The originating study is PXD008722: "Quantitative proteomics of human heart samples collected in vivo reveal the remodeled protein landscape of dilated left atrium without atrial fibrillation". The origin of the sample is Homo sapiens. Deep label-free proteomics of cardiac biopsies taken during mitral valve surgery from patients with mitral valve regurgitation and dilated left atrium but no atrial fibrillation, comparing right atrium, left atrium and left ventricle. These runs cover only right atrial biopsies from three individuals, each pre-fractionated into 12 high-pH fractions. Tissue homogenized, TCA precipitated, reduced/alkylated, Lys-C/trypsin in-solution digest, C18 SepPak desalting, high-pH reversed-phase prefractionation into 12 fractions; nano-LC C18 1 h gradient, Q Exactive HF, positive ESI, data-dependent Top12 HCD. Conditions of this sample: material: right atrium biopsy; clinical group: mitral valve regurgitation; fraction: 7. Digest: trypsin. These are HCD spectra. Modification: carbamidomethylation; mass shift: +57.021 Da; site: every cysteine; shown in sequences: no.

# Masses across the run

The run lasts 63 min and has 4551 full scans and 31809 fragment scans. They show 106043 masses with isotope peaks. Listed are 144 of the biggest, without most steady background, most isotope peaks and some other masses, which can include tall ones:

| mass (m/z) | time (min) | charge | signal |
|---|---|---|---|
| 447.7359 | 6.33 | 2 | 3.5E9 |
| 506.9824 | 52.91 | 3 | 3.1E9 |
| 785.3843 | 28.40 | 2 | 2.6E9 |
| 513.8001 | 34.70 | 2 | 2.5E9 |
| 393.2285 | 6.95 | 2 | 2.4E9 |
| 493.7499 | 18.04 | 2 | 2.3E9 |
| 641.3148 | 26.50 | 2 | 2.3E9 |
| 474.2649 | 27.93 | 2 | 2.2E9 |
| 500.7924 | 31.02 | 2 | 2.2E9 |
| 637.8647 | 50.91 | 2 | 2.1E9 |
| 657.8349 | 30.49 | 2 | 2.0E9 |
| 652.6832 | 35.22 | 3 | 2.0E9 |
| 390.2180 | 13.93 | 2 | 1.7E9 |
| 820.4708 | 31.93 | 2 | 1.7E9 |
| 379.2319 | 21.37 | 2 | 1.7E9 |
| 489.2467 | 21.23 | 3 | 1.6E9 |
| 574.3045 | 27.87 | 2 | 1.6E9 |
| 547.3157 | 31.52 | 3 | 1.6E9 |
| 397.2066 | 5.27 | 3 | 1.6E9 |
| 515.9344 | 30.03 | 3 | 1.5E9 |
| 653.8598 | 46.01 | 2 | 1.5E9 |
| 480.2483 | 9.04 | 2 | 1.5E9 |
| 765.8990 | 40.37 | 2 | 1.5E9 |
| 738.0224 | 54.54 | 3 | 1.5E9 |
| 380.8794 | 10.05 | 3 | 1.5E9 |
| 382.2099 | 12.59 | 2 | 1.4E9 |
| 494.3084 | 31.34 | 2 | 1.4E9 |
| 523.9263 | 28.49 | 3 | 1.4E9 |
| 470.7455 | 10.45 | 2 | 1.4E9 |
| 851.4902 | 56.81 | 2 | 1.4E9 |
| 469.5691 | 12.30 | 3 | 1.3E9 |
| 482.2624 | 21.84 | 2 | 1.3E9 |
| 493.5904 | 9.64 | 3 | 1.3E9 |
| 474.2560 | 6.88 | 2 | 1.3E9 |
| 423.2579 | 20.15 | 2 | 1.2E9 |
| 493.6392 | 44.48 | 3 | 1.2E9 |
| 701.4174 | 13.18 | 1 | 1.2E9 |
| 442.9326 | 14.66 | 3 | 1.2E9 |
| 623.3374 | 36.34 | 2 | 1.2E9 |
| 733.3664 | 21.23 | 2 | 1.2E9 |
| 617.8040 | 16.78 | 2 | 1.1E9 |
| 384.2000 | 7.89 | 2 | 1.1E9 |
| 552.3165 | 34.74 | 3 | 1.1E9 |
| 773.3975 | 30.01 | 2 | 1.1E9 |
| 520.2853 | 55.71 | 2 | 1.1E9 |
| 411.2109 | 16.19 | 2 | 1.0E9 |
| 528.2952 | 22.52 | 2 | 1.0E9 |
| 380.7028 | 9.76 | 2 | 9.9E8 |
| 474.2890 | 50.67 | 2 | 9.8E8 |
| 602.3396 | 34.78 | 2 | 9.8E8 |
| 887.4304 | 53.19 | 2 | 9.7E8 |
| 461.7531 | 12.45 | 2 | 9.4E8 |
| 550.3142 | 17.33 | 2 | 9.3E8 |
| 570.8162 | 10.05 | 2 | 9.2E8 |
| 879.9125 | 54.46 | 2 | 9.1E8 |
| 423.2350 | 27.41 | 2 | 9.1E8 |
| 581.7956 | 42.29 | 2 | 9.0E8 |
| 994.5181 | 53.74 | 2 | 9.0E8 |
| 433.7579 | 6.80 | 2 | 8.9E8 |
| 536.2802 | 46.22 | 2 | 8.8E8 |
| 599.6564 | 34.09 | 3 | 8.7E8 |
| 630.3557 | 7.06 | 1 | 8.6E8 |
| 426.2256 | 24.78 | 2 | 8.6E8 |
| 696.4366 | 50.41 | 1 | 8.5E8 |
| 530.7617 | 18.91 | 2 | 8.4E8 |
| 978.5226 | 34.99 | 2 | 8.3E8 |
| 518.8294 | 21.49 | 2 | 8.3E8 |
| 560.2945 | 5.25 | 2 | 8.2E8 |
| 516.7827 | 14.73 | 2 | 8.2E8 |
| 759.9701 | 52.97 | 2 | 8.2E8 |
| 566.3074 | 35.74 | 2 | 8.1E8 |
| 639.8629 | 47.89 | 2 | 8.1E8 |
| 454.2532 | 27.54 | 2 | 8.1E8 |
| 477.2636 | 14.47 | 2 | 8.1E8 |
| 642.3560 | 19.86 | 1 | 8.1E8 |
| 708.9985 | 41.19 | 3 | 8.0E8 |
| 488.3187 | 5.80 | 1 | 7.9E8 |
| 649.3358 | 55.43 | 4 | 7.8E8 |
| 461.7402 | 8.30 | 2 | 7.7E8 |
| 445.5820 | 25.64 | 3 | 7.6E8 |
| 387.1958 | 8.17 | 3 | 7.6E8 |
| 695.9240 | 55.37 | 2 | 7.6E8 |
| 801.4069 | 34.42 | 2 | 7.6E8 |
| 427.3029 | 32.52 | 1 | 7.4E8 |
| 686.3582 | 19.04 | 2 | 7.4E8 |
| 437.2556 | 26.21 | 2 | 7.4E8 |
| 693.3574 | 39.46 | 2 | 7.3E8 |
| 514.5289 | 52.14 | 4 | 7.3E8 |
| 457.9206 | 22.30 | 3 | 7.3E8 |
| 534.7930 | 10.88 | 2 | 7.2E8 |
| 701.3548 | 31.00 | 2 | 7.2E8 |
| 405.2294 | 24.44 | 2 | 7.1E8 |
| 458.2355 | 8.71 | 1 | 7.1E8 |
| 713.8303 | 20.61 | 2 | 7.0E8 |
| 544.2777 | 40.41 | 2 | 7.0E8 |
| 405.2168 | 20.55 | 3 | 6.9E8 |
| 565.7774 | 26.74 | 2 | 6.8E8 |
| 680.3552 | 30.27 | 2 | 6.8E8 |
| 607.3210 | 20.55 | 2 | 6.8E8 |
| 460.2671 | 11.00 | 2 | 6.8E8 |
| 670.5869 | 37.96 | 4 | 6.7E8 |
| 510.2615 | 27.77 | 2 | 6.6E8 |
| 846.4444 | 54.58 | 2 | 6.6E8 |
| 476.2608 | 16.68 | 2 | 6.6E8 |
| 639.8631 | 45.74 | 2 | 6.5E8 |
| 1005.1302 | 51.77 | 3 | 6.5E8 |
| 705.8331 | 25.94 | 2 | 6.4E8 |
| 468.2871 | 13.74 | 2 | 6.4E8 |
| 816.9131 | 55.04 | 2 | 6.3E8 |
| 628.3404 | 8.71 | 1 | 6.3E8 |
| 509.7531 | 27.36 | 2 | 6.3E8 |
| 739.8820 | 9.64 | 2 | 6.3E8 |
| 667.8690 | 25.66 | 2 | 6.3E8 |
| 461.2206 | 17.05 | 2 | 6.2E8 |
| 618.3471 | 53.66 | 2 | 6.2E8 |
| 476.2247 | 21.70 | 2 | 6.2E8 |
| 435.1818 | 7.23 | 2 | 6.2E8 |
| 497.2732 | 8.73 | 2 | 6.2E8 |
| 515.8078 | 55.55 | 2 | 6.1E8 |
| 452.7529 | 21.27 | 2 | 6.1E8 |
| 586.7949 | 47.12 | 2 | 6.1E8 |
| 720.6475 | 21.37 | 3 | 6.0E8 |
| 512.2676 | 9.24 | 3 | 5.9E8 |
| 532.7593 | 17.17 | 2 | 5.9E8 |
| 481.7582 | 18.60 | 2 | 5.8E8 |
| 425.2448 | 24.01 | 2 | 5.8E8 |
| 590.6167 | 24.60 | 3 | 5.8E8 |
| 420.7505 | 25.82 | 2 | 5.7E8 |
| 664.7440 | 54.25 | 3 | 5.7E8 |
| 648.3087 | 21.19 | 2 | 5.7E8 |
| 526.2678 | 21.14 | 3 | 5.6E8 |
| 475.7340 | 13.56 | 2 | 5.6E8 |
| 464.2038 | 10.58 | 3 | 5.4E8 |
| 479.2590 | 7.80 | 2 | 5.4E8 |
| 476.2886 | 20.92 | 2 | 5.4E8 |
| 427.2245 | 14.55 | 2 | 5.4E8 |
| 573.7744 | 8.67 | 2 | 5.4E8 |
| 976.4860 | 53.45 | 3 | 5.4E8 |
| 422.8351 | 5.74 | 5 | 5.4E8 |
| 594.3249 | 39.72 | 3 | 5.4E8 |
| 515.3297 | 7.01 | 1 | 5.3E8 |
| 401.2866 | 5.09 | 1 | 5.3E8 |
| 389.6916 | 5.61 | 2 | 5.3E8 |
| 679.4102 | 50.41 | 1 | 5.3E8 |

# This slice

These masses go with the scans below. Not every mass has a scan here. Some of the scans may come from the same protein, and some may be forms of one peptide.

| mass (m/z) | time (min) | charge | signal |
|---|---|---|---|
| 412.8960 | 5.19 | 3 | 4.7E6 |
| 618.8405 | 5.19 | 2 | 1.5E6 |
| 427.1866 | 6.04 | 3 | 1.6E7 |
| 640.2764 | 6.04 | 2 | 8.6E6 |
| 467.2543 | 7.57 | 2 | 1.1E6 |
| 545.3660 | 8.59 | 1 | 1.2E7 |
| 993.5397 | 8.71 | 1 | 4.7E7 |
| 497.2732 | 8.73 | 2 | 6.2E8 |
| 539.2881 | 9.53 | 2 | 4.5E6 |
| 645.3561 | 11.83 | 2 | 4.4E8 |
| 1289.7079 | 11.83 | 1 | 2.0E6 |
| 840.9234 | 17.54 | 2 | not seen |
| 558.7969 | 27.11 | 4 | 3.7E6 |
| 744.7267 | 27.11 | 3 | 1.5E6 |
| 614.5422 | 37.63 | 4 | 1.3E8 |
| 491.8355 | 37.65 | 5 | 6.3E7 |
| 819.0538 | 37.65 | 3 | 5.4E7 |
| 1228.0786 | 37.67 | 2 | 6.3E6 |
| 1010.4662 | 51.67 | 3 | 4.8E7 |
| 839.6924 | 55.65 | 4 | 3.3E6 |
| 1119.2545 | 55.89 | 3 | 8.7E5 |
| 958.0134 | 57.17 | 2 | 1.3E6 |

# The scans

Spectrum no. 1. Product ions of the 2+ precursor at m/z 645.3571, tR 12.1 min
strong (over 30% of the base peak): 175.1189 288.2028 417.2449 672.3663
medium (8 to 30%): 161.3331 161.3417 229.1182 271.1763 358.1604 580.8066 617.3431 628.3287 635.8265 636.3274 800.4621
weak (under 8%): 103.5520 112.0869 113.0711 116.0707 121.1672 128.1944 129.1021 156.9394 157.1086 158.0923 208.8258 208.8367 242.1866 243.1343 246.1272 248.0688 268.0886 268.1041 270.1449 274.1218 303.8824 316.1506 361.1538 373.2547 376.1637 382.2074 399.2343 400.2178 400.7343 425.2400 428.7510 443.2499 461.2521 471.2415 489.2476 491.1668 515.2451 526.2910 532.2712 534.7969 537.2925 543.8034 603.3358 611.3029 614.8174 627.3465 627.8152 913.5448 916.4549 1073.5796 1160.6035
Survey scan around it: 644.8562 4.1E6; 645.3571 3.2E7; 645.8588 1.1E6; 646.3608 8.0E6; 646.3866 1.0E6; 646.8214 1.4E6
Fragment matches: y_1 +R = 175.1189, y_3 +VV = 373.2547, y_6 +PSD = 672.3663, y_7 +K = 800.4621, y_7^2 = 400.7343, y_8 +L = 913.5448, y_9 +C = 1073.5796, y_9^2 = 537.2925, y_10 +S = 1160.6035, y_10^2 = 580.8066, b_3 +KSC = 376.1637, b_4 +L = 489.2476, b_5 +K = 617.3431, b_8 +PSD = 916.4549, y_1-H2O = 157.1086, y_1-NH3 = 158.0923, b_4-H2O = 471.2415, a_4 = 461.2521, SCL internal = 361.1538, R-NH3 immonium = 112.0869
Suggested sequence: KSCLKPSDVVR isolated at M+1
Match confidence: 99%
Protein: Sorbin and SH3 domain-containing protein 1 (SORBS1, Q9BX66)

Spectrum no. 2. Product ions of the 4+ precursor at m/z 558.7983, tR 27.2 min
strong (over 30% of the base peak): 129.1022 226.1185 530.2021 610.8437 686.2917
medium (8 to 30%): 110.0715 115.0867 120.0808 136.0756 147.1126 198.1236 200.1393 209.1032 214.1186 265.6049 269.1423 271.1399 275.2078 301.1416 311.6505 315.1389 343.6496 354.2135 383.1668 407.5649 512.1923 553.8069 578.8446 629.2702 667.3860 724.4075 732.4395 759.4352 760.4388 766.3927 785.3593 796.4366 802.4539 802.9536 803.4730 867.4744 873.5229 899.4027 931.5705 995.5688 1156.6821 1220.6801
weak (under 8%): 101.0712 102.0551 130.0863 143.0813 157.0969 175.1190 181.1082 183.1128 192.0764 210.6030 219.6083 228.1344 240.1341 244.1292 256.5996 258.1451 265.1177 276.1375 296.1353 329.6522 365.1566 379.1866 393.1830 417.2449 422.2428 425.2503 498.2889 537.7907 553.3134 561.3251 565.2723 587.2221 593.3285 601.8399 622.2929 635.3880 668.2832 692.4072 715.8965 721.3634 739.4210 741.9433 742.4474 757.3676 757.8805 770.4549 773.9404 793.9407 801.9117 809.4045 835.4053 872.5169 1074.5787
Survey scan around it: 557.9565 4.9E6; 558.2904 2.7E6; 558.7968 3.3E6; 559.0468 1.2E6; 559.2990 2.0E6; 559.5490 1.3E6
Fragment matches: y_1 +K = 147.1126, y_2 +K = 275.2078, y_3 +M(ox) = 422.2428, y_5^3 +FL = 228.1344, y_6 +G = 739.4210, y_7 +G = 796.4366, y_8 +A = 867.4744, y_9 +K = 995.5688, y_9^2 = 498.2889, y_11 +PQ = 1220.6801, y_11^2 = 610.8437, y_11^3 = 407.5649, y_12^2 +L = 667.3860, y_13^2 +N = 724.4075, y_14^2 +V = 773.9404, y_15^2 +G = 802.4539, b_2 +AH = 209.1032, b_3 +S = 296.1353, b_4 +S = 383.1668, b_5 +M(ox) = 530.2021, b_5^2 = 265.6049, b_6 +V = 629.2702, b_6^2 = 315.1389, b_7 +G = 686.2917, b_7^2 = 343.6496, b_8 +V = 785.3593, b_8^2 = 393.1830, b_9 +N = 899.4027, y_1-H2O = 129.1022, y_1-NH3 = 130.0863, y_7-CH4SO = 732.4395, y_8-CH4SO = 803.4730, y_9-CH4SO = 931.5705, y_10-NH3^2 = 553.8069, y_11-CH4SO = 1156.6821, y_11-CH4SO^2 = 578.8446, y_12-CH4SO^2 = 635.3880, y_13-CH4SO^2 = 692.4072, y_13-NH3^2 = 715.8965, y_14-CH4SO^2 = 741.9433, y_15-CH4SO^2 = 770.4549, y_15-NH3^2 = 793.9407, b_4-H2O = 365.1566, b_5-H2O = 512.1923, b_5-H2O^2 = 256.5996, b_6-CH4SO = 565.2723, b_7-CH4SO = 622.2929, b_7-H2O = 668.2832, b_8-CH4SO = 721.3634, b_9-CH4SO = 835.4053, a_2 = 181.1082, a_8 = 757.3676, VG internal = 157.0969, PQ-CO internal = 198.1236, KA internal = 200.1393, VN internal = 214.1186, PQ internal = 226.1185, GVN internal = 271.1399, M(ox)K internal = 276.1375, PQK internal = 354.2135, PQKA internal = 425.2503, Q immonium = 101.0712, H immonium = 110.0715, F immonium = 120.0808, y_14-CH4SO^2+i = 742.4474, y_15^2+i = 802.9536
Suggested sequence: AHSSM(ox)VGVNLPQKAGGFLM(ox)KK
Match confidence: 99%
Protein: Phosphoglycerate kinase 1 (PGK1, P00558)

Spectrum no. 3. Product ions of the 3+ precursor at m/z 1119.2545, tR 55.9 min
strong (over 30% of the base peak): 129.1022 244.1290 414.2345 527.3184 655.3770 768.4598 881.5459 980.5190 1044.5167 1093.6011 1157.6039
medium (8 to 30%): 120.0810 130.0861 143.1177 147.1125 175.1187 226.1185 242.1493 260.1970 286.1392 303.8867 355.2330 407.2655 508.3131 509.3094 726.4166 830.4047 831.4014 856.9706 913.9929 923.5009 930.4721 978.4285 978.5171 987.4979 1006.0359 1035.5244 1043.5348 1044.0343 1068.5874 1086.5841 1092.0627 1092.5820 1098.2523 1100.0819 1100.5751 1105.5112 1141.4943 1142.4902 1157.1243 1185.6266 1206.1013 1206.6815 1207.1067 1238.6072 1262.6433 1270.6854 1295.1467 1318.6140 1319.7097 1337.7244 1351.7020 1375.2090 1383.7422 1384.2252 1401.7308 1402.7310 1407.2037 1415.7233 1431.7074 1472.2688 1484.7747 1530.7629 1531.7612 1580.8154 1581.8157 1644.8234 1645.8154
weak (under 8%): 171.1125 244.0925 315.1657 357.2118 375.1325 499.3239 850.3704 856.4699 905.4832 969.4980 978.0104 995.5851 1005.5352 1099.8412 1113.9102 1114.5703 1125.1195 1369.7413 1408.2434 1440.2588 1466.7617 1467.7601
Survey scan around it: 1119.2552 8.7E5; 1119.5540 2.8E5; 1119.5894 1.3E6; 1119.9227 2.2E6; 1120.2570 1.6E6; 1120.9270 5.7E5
Fragment matches: y_1 +K = 147.1125, y_2 +L = 260.1970, y_3 +F = 407.2655, y_4 +T = 508.3131, y_6 +AF = 726.4166, y_8 +GM(ox) = 930.4721, y_9 +G = 987.4979, y_10 +G = 1044.5167, y_11 +I = 1157.6039, y_12 +I = 1270.6854, y_13 +M = 1401.7308, y_14 +E = 1530.7629, y_15 +N = 1644.8234, b_2 +VA = 171.1125, b_3 +D = 286.1392, b_4 +K = 414.2345, b_5 +I = 527.3184, b_6 +Q = 655.3770, b_7 +L = 768.4598, b_8 +I = 881.5459, b_9 +N = 995.5851, b_12 +NM(ox)L = 1369.7413, b_13 +D = 1484.7747, b_15^2 +KV = 856.4699, b_17^2 +NE = 978.0104, b_18^2 +M = 1043.5348, b_19^2 +I = 1100.0819, y_1-H2O = 129.1022, y_1-NH3 = 130.0861, y_9-CH4SO = 923.5009, y_10-CH4SO = 980.5190, y_11-CH4SO = 1093.6011, y_12-CH4SO = 1206.6815, y_13-CH4SO = 1337.7244, y_15-CH4SO = 1580.8154, b_5-H2O = 509.3094, b_13-H2O = 1466.7617, b_13-NH3 = 1467.7601, b_26-H2O^2 = 1415.7233, a_2 = 143.1177, a_5 = 499.3239, IQ internal = 242.1493, NE internal = 244.0925, DK internal = 244.1290, ADK internal = 315.1657, IQL internal = 355.2330, DKI internal = 357.2118, NEM internal = 375.1325, F immonium = 120.0810, b_15^2+i = 856.9706, b_17^2+i = 978.5171, b_18^2+i = 1044.0343, b_19^2+i = 1100.5751, y_13+i = 1402.7310, y_14+i = 1531.7612, y_15-CH4SO+i = 1581.8157, y_15+i = 1645.8154
Suggested sequence: VADKIQLINNM(ox)LDKVNEMIIGGGM(ox)AFTFLK
Match confidence: 99%
Protein: Phosphoglycerate kinase 1 (PGK1, P00558)

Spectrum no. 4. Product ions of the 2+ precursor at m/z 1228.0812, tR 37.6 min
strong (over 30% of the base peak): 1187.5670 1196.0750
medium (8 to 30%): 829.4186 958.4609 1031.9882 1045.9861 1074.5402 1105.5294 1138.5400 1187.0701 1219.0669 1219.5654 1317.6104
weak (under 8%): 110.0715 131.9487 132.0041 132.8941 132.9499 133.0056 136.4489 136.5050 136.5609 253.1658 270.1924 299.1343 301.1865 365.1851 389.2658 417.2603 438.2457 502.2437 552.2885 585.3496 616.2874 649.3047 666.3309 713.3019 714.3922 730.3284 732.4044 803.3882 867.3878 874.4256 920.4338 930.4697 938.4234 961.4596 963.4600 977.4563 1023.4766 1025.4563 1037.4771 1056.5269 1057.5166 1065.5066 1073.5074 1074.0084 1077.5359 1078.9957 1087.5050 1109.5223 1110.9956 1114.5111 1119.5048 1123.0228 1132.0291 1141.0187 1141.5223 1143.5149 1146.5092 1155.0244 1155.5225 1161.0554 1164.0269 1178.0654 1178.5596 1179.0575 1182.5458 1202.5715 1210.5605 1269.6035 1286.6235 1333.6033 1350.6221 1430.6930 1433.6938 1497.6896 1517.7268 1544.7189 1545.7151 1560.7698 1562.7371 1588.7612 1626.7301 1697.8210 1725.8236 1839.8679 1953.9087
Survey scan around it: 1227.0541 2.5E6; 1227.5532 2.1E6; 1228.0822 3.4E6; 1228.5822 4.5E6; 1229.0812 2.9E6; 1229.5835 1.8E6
Fragment matches: y_3 +M(ox)AK = 365.1851, y_4 +H = 502.2437, y_5 +N = 616.2874, y_6 +N = 730.3284, y_7 +H = 867.3878, y_8 +A = 938.4234, y_9 +S = 1025.4563, y_10 +L = 1138.5400, y_12 +PD = 1350.6221, y_13 +F = 1497.6896, y_14 +E = 1626.7301, b_2 +LR = 270.1924, b_3 +F = 417.2603, b_5 +PA = 585.3496, b_6 +E = 714.3922, b_7 +D = 829.4186, b_8 +E = 958.4609, b_9 +F = 1105.5294, b_10 +P = 1202.5715, b_11 +D = 1317.6104, b_12 +L = 1430.6930, b_13 +S = 1517.7268, b_14 +A = 1588.7612, b_15 +H = 1725.8236, b_16 +N = 1839.8679, b_16^2 = 920.4338, b_17 +N = 1953.9087, b_17^2 = 977.4563, b_18^2 +H = 1045.9861, b_19^2 +M(ox) = 1119.5048, b_20^2 +A = 1155.0244, y_3-CH4SO = 301.1865, y_4-CH4SO = 438.2457, y_5-CH4SO = 552.2885, y_6-CH4SO = 666.3309, y_6-NH3 = 713.3019, y_7-CH4SO = 803.3882, y_8-CH4SO = 874.4256, y_9-CH4SO = 961.4596, y_10-CH4SO = 1074.5402, y_12-CH4SO = 1286.6235, y_12-NH3 = 1333.6033, y_13-CH4SO = 1433.6938, y_14-CH4SO = 1562.7371, b_2-NH3 = 253.1658, b_18-NH3^2 = 1037.4771, b_19-NH3^2 = 1110.9956, b_20-NH3^2 = 1146.5092, a_3 = 389.2658, a_8 = 930.4697, a_9 = 1077.5359, a_14 = 1560.7698, a_15 = 1697.8210, precursor-CH4SO^2 = 1196.0750, precursor-H2O^2 = 1219.0669, precursor-NH3^2 = 1219.5654, H immonium = 110.0715, b_20^2+i = 1155.5225
Suggested sequence: LRFPAEDEFPDLSAHNNHM(ox)AK
Match confidence: 99%
Protein: Creatine kinase B-type (CKB, P12277)

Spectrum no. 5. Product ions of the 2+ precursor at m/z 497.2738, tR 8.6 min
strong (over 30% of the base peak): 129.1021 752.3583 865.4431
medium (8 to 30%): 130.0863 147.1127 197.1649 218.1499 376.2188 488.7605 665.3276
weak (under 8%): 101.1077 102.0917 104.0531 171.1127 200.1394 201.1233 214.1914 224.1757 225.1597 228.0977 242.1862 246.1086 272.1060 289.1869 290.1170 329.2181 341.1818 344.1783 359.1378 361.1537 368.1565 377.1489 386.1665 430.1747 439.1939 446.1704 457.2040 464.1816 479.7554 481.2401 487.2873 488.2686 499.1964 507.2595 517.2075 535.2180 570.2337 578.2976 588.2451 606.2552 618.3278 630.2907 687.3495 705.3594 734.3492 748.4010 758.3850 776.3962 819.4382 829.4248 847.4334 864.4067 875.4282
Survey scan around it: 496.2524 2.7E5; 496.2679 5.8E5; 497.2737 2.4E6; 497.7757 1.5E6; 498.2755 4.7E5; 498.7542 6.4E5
Fragment matches: y_1 +K = 147.1127, y_2 +A = 218.1499, y_3 +A = 289.1869, y_4 +S = 376.2188, y_5 +M = 507.2595, y_6 +A = 578.2976, y_7 +S = 665.3276, y_8 +S = 752.3583, y_9 +L = 865.4431, b_2 +KL = 242.1862, b_3 +S = 329.2181, b_5 +SA = 487.2873, b_6 +M = 618.3278, b_7 +S = 705.3594, b_8 +A = 776.3962, b_9 +A = 847.4334, y_1-H2O = 129.1021, y_1-NH3 = 130.0863, y_2-H2O = 200.1394, y_2-NH3 = 201.1233, y_8-H2O = 734.3492, b_2-H2O = 224.1757, b_2-NH3 = 225.1597, b_7-H2O = 687.3495, b_7-H2O^2 = 344.1783, b_8-H2O = 758.3850, b_9-H2O = 829.4248, a_1 = 101.1077, a_2 = 214.1914, a_8 = 748.4010, a_9 = 819.4382, precursor-H2O^2 = 488.2686, precursor-NH3^2 = 488.7605, SSA-H2O internal = 228.0977, SSA internal = 246.1086, SAM-H2O internal = 272.1060, SAM internal = 290.1170, AMSA internal = 361.1537, SSAM internal = 377.1489, M immonium = 104.0531
Suggested sequence: KLSSAMSAAK
Match confidence: 99%
Protein: Malate dehydrogenase, cytoplasmic (MDH1, P40925)

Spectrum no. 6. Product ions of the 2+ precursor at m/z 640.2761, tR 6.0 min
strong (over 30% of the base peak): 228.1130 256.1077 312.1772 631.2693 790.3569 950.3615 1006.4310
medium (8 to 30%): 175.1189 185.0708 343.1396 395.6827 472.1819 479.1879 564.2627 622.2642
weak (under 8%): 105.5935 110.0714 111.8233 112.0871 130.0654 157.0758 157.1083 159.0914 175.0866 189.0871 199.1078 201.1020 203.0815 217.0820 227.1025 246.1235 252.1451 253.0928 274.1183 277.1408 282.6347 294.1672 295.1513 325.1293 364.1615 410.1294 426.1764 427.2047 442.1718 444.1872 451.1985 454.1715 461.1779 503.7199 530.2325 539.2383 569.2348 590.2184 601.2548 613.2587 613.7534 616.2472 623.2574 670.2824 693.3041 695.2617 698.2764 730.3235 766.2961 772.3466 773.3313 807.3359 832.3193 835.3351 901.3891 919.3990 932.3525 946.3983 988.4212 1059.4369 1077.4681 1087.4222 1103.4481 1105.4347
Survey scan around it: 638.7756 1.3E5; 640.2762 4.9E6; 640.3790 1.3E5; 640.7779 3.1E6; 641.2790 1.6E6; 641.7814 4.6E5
Fragment matches: y_1 +R = 175.1189, y_2 +H = 312.1772, y_3 +D = 427.2047, y_4 +H = 564.2627, y_5 +E = 693.3041, y_6 +P = 790.3569, y_6^2 = 395.6827, y_7 +E = 919.3990, y_8 +S = 1006.4310, y_8^2 = 503.7199, y_9 +A = 1077.4681, y_9^2 = 539.2383, b_2 +W(ox)A = 274.1183, b_9 = 1105.4347, y_1-H2O = 157.1083, y_2-H2O = 294.1672, y_2-NH3 = 295.1513, y_6-H2O = 772.3466, y_6-NH3 = 773.3313, y_7-H2O = 901.3891, y_7-H2O^2 = 451.1985, y_8-H2O = 988.4212, y_9-H2O^2 = 530.2325, b_2-H2O = 256.1077, b_3-H2O = 343.1396, b_4-H2O = 472.1819, b_5-H2O = 569.2348, b_6-H2O = 698.2764, b_7-H2O = 835.3351, b_8-H2O = 950.3615, b_9-H2O = 1087.4222, a_1 = 175.0866, a_2 = 246.1235, precursor-H2O^2 = 631.2693, SE-CO internal = 189.0871, EP-CO internal = 199.1078, SE internal = 217.0820, EP internal = 227.1025, HD internal = 253.0928, PEH internal = 364.1615, PEHD internal = 479.1879, PEHDH internal = 616.2472, H immonium = 110.0714, R-NH3 immonium = 112.0871, W immonium = 159.0914
Suggested sequence: W(ox)ASEPEHDHR
Match confidence: 90%
Protein: Cytochrome c1, heme protein, mitochondrial (CYC1, P08574)

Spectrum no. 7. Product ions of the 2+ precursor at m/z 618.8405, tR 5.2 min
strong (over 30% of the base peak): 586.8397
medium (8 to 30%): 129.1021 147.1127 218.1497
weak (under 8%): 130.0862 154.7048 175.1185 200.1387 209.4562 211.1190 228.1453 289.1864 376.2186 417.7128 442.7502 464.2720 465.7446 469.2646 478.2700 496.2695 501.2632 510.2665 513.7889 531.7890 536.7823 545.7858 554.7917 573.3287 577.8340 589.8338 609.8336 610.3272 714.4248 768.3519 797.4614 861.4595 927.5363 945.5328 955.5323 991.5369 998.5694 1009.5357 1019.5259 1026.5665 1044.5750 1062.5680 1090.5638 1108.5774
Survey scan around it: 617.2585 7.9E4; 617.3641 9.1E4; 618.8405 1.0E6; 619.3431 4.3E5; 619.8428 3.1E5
Against scan 5, the neutral mass is about 243.13 Da heavier. The peaks in common include scan 5's y_1, y_2, y_3 and y_4. Shifted by that mass: that scan's b_6 to 861.4595 (b_8 here), b_8 to 1019.5259 (b_10 here), b_9 to 1090.5638 (b_11 here).
Fragment matches: y_1 +K = 147.1127, y_2 +A = 218.1497, y_3 +A = 289.1864, y_4 +S = 376.2186, y_8 = 768.3519, y_10 +KL = 1009.5357, b_2 +AR = 228.1453, b_7 = 714.4248, b_8 +M(ox) = 861.4595, b_10 +SA = 1019.5259, b_10^2 = 510.2665, b_11 +A = 1090.5638, b_11^2 = 545.7858, y_1-H2O = 129.1021, y_1-NH3 = 130.0862, y_2-H2O = 200.1387, y_10-CH4SO = 945.5328, y_10-H2O^2 = 496.2695, b_2-NH3 = 211.1190, b_8-CH4SO = 797.4614, b_9-H2O^2 = 465.7446, b_10-CH4SO = 955.5323, b_10-H2O^2 = 501.2632, b_11-CH4SO = 1026.5665, b_11-H2O^2 = 536.7823, a_10 = 991.5369, a_11 = 1062.5680, precursor-CH4SO^2 = 586.8397, precursor-H2O^2 = 609.8336, precursor-NH3^2 = 610.3272
Suggested sequence: ARKLSSAM(ox)SAAK
Match confidence: 99%
Protein: Malate dehydrogenase, cytoplasmic (MDH1, P40925)

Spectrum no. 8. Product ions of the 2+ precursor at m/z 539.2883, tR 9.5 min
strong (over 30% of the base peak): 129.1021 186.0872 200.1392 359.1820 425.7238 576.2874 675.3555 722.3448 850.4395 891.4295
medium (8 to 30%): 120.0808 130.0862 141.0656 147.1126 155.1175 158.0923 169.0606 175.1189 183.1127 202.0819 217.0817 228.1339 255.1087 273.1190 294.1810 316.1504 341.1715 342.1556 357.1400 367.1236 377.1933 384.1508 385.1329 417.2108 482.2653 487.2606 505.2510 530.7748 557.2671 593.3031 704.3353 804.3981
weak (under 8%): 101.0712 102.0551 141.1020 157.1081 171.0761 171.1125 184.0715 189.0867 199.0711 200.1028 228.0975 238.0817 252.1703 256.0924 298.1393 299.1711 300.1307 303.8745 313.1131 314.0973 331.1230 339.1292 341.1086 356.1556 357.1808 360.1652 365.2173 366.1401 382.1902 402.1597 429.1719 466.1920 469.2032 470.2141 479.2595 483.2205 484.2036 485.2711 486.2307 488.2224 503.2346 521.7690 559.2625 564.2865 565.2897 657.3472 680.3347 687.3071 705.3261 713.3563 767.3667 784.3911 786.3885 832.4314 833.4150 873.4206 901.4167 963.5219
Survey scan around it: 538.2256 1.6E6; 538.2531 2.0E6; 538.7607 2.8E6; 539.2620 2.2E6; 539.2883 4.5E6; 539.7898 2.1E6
Fragment matches: y_1 +K = 147.1126, y_2 +F = 294.1810, y_3 +A = 365.2173, y_4 +N = 479.2595, y_5 +N = 593.3031, y_6 +E = 722.3448, y_7 +K = 850.4395, y_7^2 = 425.7238, y_8 +I = 963.5219, y_8^2 = 482.2653, b_2 +NI = 228.1339, b_4 +KE = 485.2711, b_6 +NN = 713.3563, b_6^2 = 357.1808, b_7 +A = 784.3911, y_1-H2O = 129.1021, y_1-NH3 = 130.0862, y_6-H2O = 704.3353, y_7-H2O = 832.4314, y_7-NH3 = 833.4150, y_7-NH3^2 = 417.2108, b_7-NH3 = 767.3667, a_2 = 200.1392, precursor-NH3^2 = 530.7748, NNA internal = 300.1307, ENNA internal = 429.1719, KENN internal = 486.2307, E immonium = 102.0551, F immonium = 120.0808
Suggested sequence: NIKENNAFK
Match confidence: 99%
Protein: Xaa-Pro aminopeptidase 3 (XPNPEP3, Q9NQH7)

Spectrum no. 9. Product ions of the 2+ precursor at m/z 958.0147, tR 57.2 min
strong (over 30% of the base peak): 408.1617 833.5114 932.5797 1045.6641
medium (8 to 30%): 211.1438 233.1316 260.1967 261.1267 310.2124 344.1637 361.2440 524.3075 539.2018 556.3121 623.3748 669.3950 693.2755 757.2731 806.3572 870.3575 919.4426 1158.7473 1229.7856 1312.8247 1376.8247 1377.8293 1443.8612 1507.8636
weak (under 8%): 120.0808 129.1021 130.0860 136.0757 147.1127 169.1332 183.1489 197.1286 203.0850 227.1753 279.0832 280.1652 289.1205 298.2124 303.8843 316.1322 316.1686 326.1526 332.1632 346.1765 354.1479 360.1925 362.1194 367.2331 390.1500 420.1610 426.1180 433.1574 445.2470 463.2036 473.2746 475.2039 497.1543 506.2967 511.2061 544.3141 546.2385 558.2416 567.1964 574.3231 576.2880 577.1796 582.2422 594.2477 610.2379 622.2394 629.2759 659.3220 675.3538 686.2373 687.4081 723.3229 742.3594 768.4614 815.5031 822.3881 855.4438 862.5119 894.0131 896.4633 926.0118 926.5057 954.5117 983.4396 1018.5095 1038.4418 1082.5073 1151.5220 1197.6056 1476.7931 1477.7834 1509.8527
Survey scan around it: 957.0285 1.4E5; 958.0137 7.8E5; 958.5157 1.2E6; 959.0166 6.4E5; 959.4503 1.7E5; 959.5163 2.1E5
Fragment matches: y_1 +K = 147.1127, y_2 +I = 260.1967, y_3 +T = 361.2440, y_4 +Y = 524.3075, y_5 +V = 623.3748, y_7 +PL = 833.5114, y_8 +V = 932.5797, y_9 +L = 1045.6641, y_10 +L = 1158.7473, y_11 +A = 1229.7856, y_12 +M(ox) = 1376.8247, y_13 +M = 1507.8636, b_3 +MLM(diox) = 408.1617, b_4 +M = 539.2018, b_5 +M(ox) = 686.2373, b_6 +A = 757.2731, b_7 +L = 870.3575, b_8 +L = 983.4396, b_9 +V = 1082.5073, y_1-H2O = 129.1021, y_1-NH3 = 130.0860, y_4-H2O = 506.2967, y_7-H2O = 815.5031, y_12-CH4SO = 1312.8247, y_13-CH4SO = 1443.8612, b_3-H2O = 390.1500, b_5-CH4SO = 622.2394, b_6-CH4SO = 693.2755, b_7-CH4SO = 806.3572, b_8-CH4SO = 919.4426, b_9-CH4SO = 1018.5095, a_4 = 511.2061, precursor-CH4SO^2 = 926.0118, VP-CO internal = 169.1332, PL-CO internal = 183.1489, VP internal = 197.1286, PL internal = 211.1438, LL internal = 227.1753, MM(ox) internal = 279.0832, ALL internal = 298.2124, LVP internal = 310.2124, M(ox)AL internal = 332.1632, M(ox)ALL internal = 445.2470, MM(ox)AL internal = 463.2036, PLVY internal = 473.2746, PLVYT internal = 574.3231, PLVYTI internal = 687.4081, Y immonium = 136.0757, precursor-CH4SO^2+i = 926.5057, y_12+i = 1377.8293
Suggested sequence: MLM(diox)MM(ox)ALLVPLVYTIK
Match confidence: 75%
Runners-up: M(diox)LMMM(ox)ALLVPLVYTIK (confidence 10%)
Too few site-determining ions to place the modification firmly.
Protein: Cytochrome c1, heme protein, mitochondrial (CYC1, P08574)

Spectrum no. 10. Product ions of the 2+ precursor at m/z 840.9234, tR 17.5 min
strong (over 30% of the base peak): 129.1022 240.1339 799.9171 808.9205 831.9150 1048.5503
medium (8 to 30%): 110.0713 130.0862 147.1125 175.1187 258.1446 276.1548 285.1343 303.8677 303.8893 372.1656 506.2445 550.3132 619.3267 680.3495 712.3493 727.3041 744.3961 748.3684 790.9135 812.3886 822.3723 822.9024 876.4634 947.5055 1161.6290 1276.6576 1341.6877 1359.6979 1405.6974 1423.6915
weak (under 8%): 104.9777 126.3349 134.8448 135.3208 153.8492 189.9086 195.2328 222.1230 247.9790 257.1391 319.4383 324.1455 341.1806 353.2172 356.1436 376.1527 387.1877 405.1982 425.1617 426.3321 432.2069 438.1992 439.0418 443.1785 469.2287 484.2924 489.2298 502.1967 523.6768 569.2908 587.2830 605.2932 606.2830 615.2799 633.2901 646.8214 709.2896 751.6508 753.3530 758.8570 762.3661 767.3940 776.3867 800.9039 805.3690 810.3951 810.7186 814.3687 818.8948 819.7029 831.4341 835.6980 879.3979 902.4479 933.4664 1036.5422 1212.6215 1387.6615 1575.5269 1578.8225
Fragment matches: y_1 +K = 147.1125, y_2 +E = 276.1548, y_3 +E = 405.1982, y_4 +T = 506.2445, y_5 +L = 619.3267, y_6 +E = 748.3684, y_7 +K = 876.4634, y_8 +A = 947.5055, y_9 +T = 1048.5503, y_10 +L = 1161.6290, y_12 +M(ox)D = 1423.6915, y_12^2 = 712.3493, y_13^2 +K = 776.3867, b_2 +EK = 258.1446, b_5 +M(ox)DL = 633.2901, b_7 +TA = 805.3690, b_8 +K = 933.4664, b_11 +ELT = 1276.6576, b_12 +E = 1405.6974, y_1-H2O = 129.1022, y_1-NH3 = 130.0862, y_3-H2O = 387.1877, y_12-CH4SO = 1359.6979, y_12-CH4SO^2 = 680.3495, y_13-CH4SO^2 = 744.3961, y_13-H2O^2 = 767.3940, b_2-H2O = 240.1339, b_3-CH4SO = 341.1806, b_4-H2O = 502.1967, b_5-CH4SO = 569.2908, b_5-H2O = 615.2799, b_12-CH4SO = 1341.6877, b_12-H2O = 1387.6615, b_13-H2O^2 = 758.8570, a_5 = 605.2932, precursor-CH4SO^2 = 808.9205, precursor-H2O^2 = 831.9150, M(ox)DL internal = 376.1527
Suggested sequence: EKM(ox)DLTAKELTEEK
Match confidence: 99%
Protein: Malate dehydrogenase, cytoplasmic (MDH1, P40925)

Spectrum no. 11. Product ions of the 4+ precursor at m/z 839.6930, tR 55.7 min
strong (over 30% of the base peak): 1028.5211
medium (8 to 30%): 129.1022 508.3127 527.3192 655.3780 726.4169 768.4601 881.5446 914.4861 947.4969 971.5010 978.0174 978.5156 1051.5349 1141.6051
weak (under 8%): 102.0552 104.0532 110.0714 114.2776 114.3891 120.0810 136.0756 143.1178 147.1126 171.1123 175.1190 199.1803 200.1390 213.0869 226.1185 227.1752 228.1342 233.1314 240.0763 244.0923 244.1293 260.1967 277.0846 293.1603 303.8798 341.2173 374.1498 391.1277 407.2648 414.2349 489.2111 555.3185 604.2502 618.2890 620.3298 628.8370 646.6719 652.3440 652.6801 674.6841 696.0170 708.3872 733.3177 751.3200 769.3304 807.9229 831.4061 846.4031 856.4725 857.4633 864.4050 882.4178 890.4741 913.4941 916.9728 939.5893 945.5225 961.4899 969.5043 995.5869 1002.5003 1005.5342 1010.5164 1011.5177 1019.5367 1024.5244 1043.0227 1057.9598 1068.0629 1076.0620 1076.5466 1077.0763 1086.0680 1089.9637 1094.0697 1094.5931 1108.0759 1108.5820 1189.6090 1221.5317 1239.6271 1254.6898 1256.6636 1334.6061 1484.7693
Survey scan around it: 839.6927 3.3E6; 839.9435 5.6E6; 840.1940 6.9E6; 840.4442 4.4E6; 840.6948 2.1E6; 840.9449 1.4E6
The same neutral mass as scan 3, in a different charge state and at about the same time. A modification may sit on another residue here, which would move the fragments between the two sites. Recurring here: that scan's b_13, b_15^2, b_17^2, y_1, y_2, y_3, y_4 and y_6.
Fragment matches: y_1 +K = 147.1126, y_2 +L = 260.1967, y_3 +F = 407.2648, y_4 +T = 508.3127, y_6 +AF = 726.4169, y_7 +M = 857.4633, y_8 +G = 914.4861, y_9 +G = 971.5010, y_10 +G = 1028.5211, y_11 +I = 1141.6051, y_12 +I = 1254.6898, b_2 +VA = 171.1123, b_4 +DK = 414.2349, b_5 +I = 527.3192, b_6 +Q = 655.3780, b_7 +L = 768.4601, b_8 +I = 881.5446, b_9 +N = 995.5869, b_10^2 +N = 555.3185, b_11 +M(ox) = 1256.6636, b_11^2 = 628.8370, b_13 +LD = 1484.7693, b_15^2 +KV = 856.4725, b_16^2 +N = 913.4941, b_17^2 +E = 978.0174, b_17^3 = 652.3440, b_18^2 +M(ox) = 1051.5349, b_19^2 +I = 1108.0759, y_1-H2O = 129.1022, y_10-H2O = 1010.5164, b_17-NH3^2 = 969.5043, b_18-NH3^2 = 1043.0227, a_2 = 143.1178, LI-CO internal = 199.1803, IN-CO internal = 200.1390, LI internal = 227.1752, IN internal = 228.1342, NE internal = 244.0923, DK internal = 244.1293, EM(ox) internal = 277.0846, LIN internal = 341.2173, NEM(ox) internal = 391.1277, INNM(ox) internal = 489.2111, E immonium = 102.0552, M immonium = 104.0532, F immonium = 120.0810, b_17^3+i = 652.6801, b_17^2+i = 978.5156, b_19^2+i = 1108.5820
Suggested sequence: VADKIQLINNM(ox)LDKVNEM(ox)IIGGGMAFTFLK
Match confidence: 99%
Protein: Phosphoglycerate kinase 1 (PGK1, P00558)

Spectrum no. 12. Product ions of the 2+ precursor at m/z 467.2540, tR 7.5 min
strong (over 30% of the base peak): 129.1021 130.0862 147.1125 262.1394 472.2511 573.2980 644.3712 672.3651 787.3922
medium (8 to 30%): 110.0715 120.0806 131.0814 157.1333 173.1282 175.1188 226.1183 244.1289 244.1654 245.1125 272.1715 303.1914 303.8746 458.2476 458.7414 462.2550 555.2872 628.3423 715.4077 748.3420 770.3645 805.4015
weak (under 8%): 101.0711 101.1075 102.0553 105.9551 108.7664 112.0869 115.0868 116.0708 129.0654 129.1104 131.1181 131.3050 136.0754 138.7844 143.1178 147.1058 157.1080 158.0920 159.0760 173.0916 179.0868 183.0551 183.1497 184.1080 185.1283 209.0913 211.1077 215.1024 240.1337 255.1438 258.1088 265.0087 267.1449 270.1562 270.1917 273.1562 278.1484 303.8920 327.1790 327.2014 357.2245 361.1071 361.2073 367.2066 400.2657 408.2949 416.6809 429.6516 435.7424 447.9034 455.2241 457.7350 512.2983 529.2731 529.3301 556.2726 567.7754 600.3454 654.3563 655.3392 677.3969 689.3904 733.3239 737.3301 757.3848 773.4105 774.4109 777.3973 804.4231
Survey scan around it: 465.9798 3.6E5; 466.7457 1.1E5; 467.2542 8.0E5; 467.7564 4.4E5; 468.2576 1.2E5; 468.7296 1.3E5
Fragment matches: y_1 +K = 147.1125, y_2 +D = 262.1394, y_3 +V = 361.2073, y_4 +T = 462.2550, y_7 +LSD = 777.3973, b_2 +RL = 270.1917, b_3 +S = 357.2245, b_4 +D = 472.2511, b_5 +T = 573.2980, b_6 +V = 672.3651, b_7 +D = 787.3922, y_1-H2O = 129.1021, y_1-NH3 = 130.0862, y_2-H2O = 244.1289, y_2-NH3 = 245.1125, b_4-NH3 = 455.2241, b_5-H2O = 555.2872, b_5-NH3 = 556.2726, b_5-H2O^2 = 278.1484, b_6-H2O = 654.3563, b_6-NH3 = 655.3392, b_7-NH3 = 770.3645, a_6 = 644.3712, precursor-H2O^2 = 458.2476, precursor-NH3^2 = 458.7414, VD internal = 215.1024, K immonium = 101.1075, R-NH3 immonium = 112.0869
Suggested sequence: RLSDTVDK
Match confidence: 99%
Protein: Liprin-alpha-1 (PPFIA1, Q13136)

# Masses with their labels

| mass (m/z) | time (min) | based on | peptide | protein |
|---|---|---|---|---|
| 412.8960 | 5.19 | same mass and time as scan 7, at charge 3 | ARKLSSAM(ox)SAAK | MDH1 |
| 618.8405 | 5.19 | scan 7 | ARKLSSAM(ox)SAAK | MDH1 |
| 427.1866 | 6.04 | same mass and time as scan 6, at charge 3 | W(ox)ASEPEHDHR | CYC1 |
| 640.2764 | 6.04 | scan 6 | W(ox)ASEPEHDHR | CYC1 |
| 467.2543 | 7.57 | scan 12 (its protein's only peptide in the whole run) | RLSDTVDK | PPFIA1 (rests on one peptide) |
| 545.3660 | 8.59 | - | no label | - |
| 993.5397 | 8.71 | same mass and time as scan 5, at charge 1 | KLSSAMSAAK | MDH1 |
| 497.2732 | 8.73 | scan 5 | KLSSAMSAAK | MDH1 |
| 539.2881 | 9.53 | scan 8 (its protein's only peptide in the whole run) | NIKENNAFK | XPNPEP3 (rests on one peptide) |
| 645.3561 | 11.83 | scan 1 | KSCLKPSDVVR isolated at M+1 | SORBS1 |
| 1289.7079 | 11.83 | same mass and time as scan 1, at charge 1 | KSCLKPSDVVR isolated at M+1 | SORBS1 |
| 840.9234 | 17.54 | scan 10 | EKM(ox)DLTAKELTEEK | MDH1 |
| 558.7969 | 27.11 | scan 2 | AHSSM(ox)VGVNLPQKAGGFLM(ox)KK | PGK1 |
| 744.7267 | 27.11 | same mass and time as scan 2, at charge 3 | AHSSM(ox)VGVNLPQKAGGFLM(ox)KK | PGK1 |
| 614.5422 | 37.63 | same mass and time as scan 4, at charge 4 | LRFPAEDEFPDLSAHNNHM(ox)AK | CKB |
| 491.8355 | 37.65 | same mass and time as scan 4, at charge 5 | LRFPAEDEFPDLSAHNNHM(ox)AK | CKB |
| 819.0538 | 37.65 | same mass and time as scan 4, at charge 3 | LRFPAEDEFPDLSAHNNHM(ox)AK | CKB |
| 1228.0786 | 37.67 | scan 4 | LRFPAEDEFPDLSAHNNHM(ox)AK | CKB |
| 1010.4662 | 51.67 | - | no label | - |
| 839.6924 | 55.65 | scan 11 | VADKIQLINNM(ox)LDKVNEM(ox)IIGGGMAFTFLK | PGK1 |
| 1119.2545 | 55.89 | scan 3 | VADKIQLINNM(ox)LDKVNEMIIGGGM(ox)AFTFLK | PGK1 |
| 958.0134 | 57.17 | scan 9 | MLM(diox)MM(ox)ALLVPLVYTIK (site uncertain) | CYC1 |

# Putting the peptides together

- Scans 2, 3 and 11: 2 peptides of Phosphoglycerate kinase 1 (PGK1, P00558). These scans cover residues 172-192 and 217-246 of its 417 residues.
- Scans 5, 7 and 10: 3 peptides of Malate dehydrogenase, cytoplasmic (MDH1, P40925). These scans cover residues 237-248 and 311-324 of its 334 residues.
- Scans 6 and 9: 2 peptides of Cytochrome c1, heme protein, mitochondrial (CYC1, P08574). These scans cover residues 276-285 and 292-307 of its 325 residues.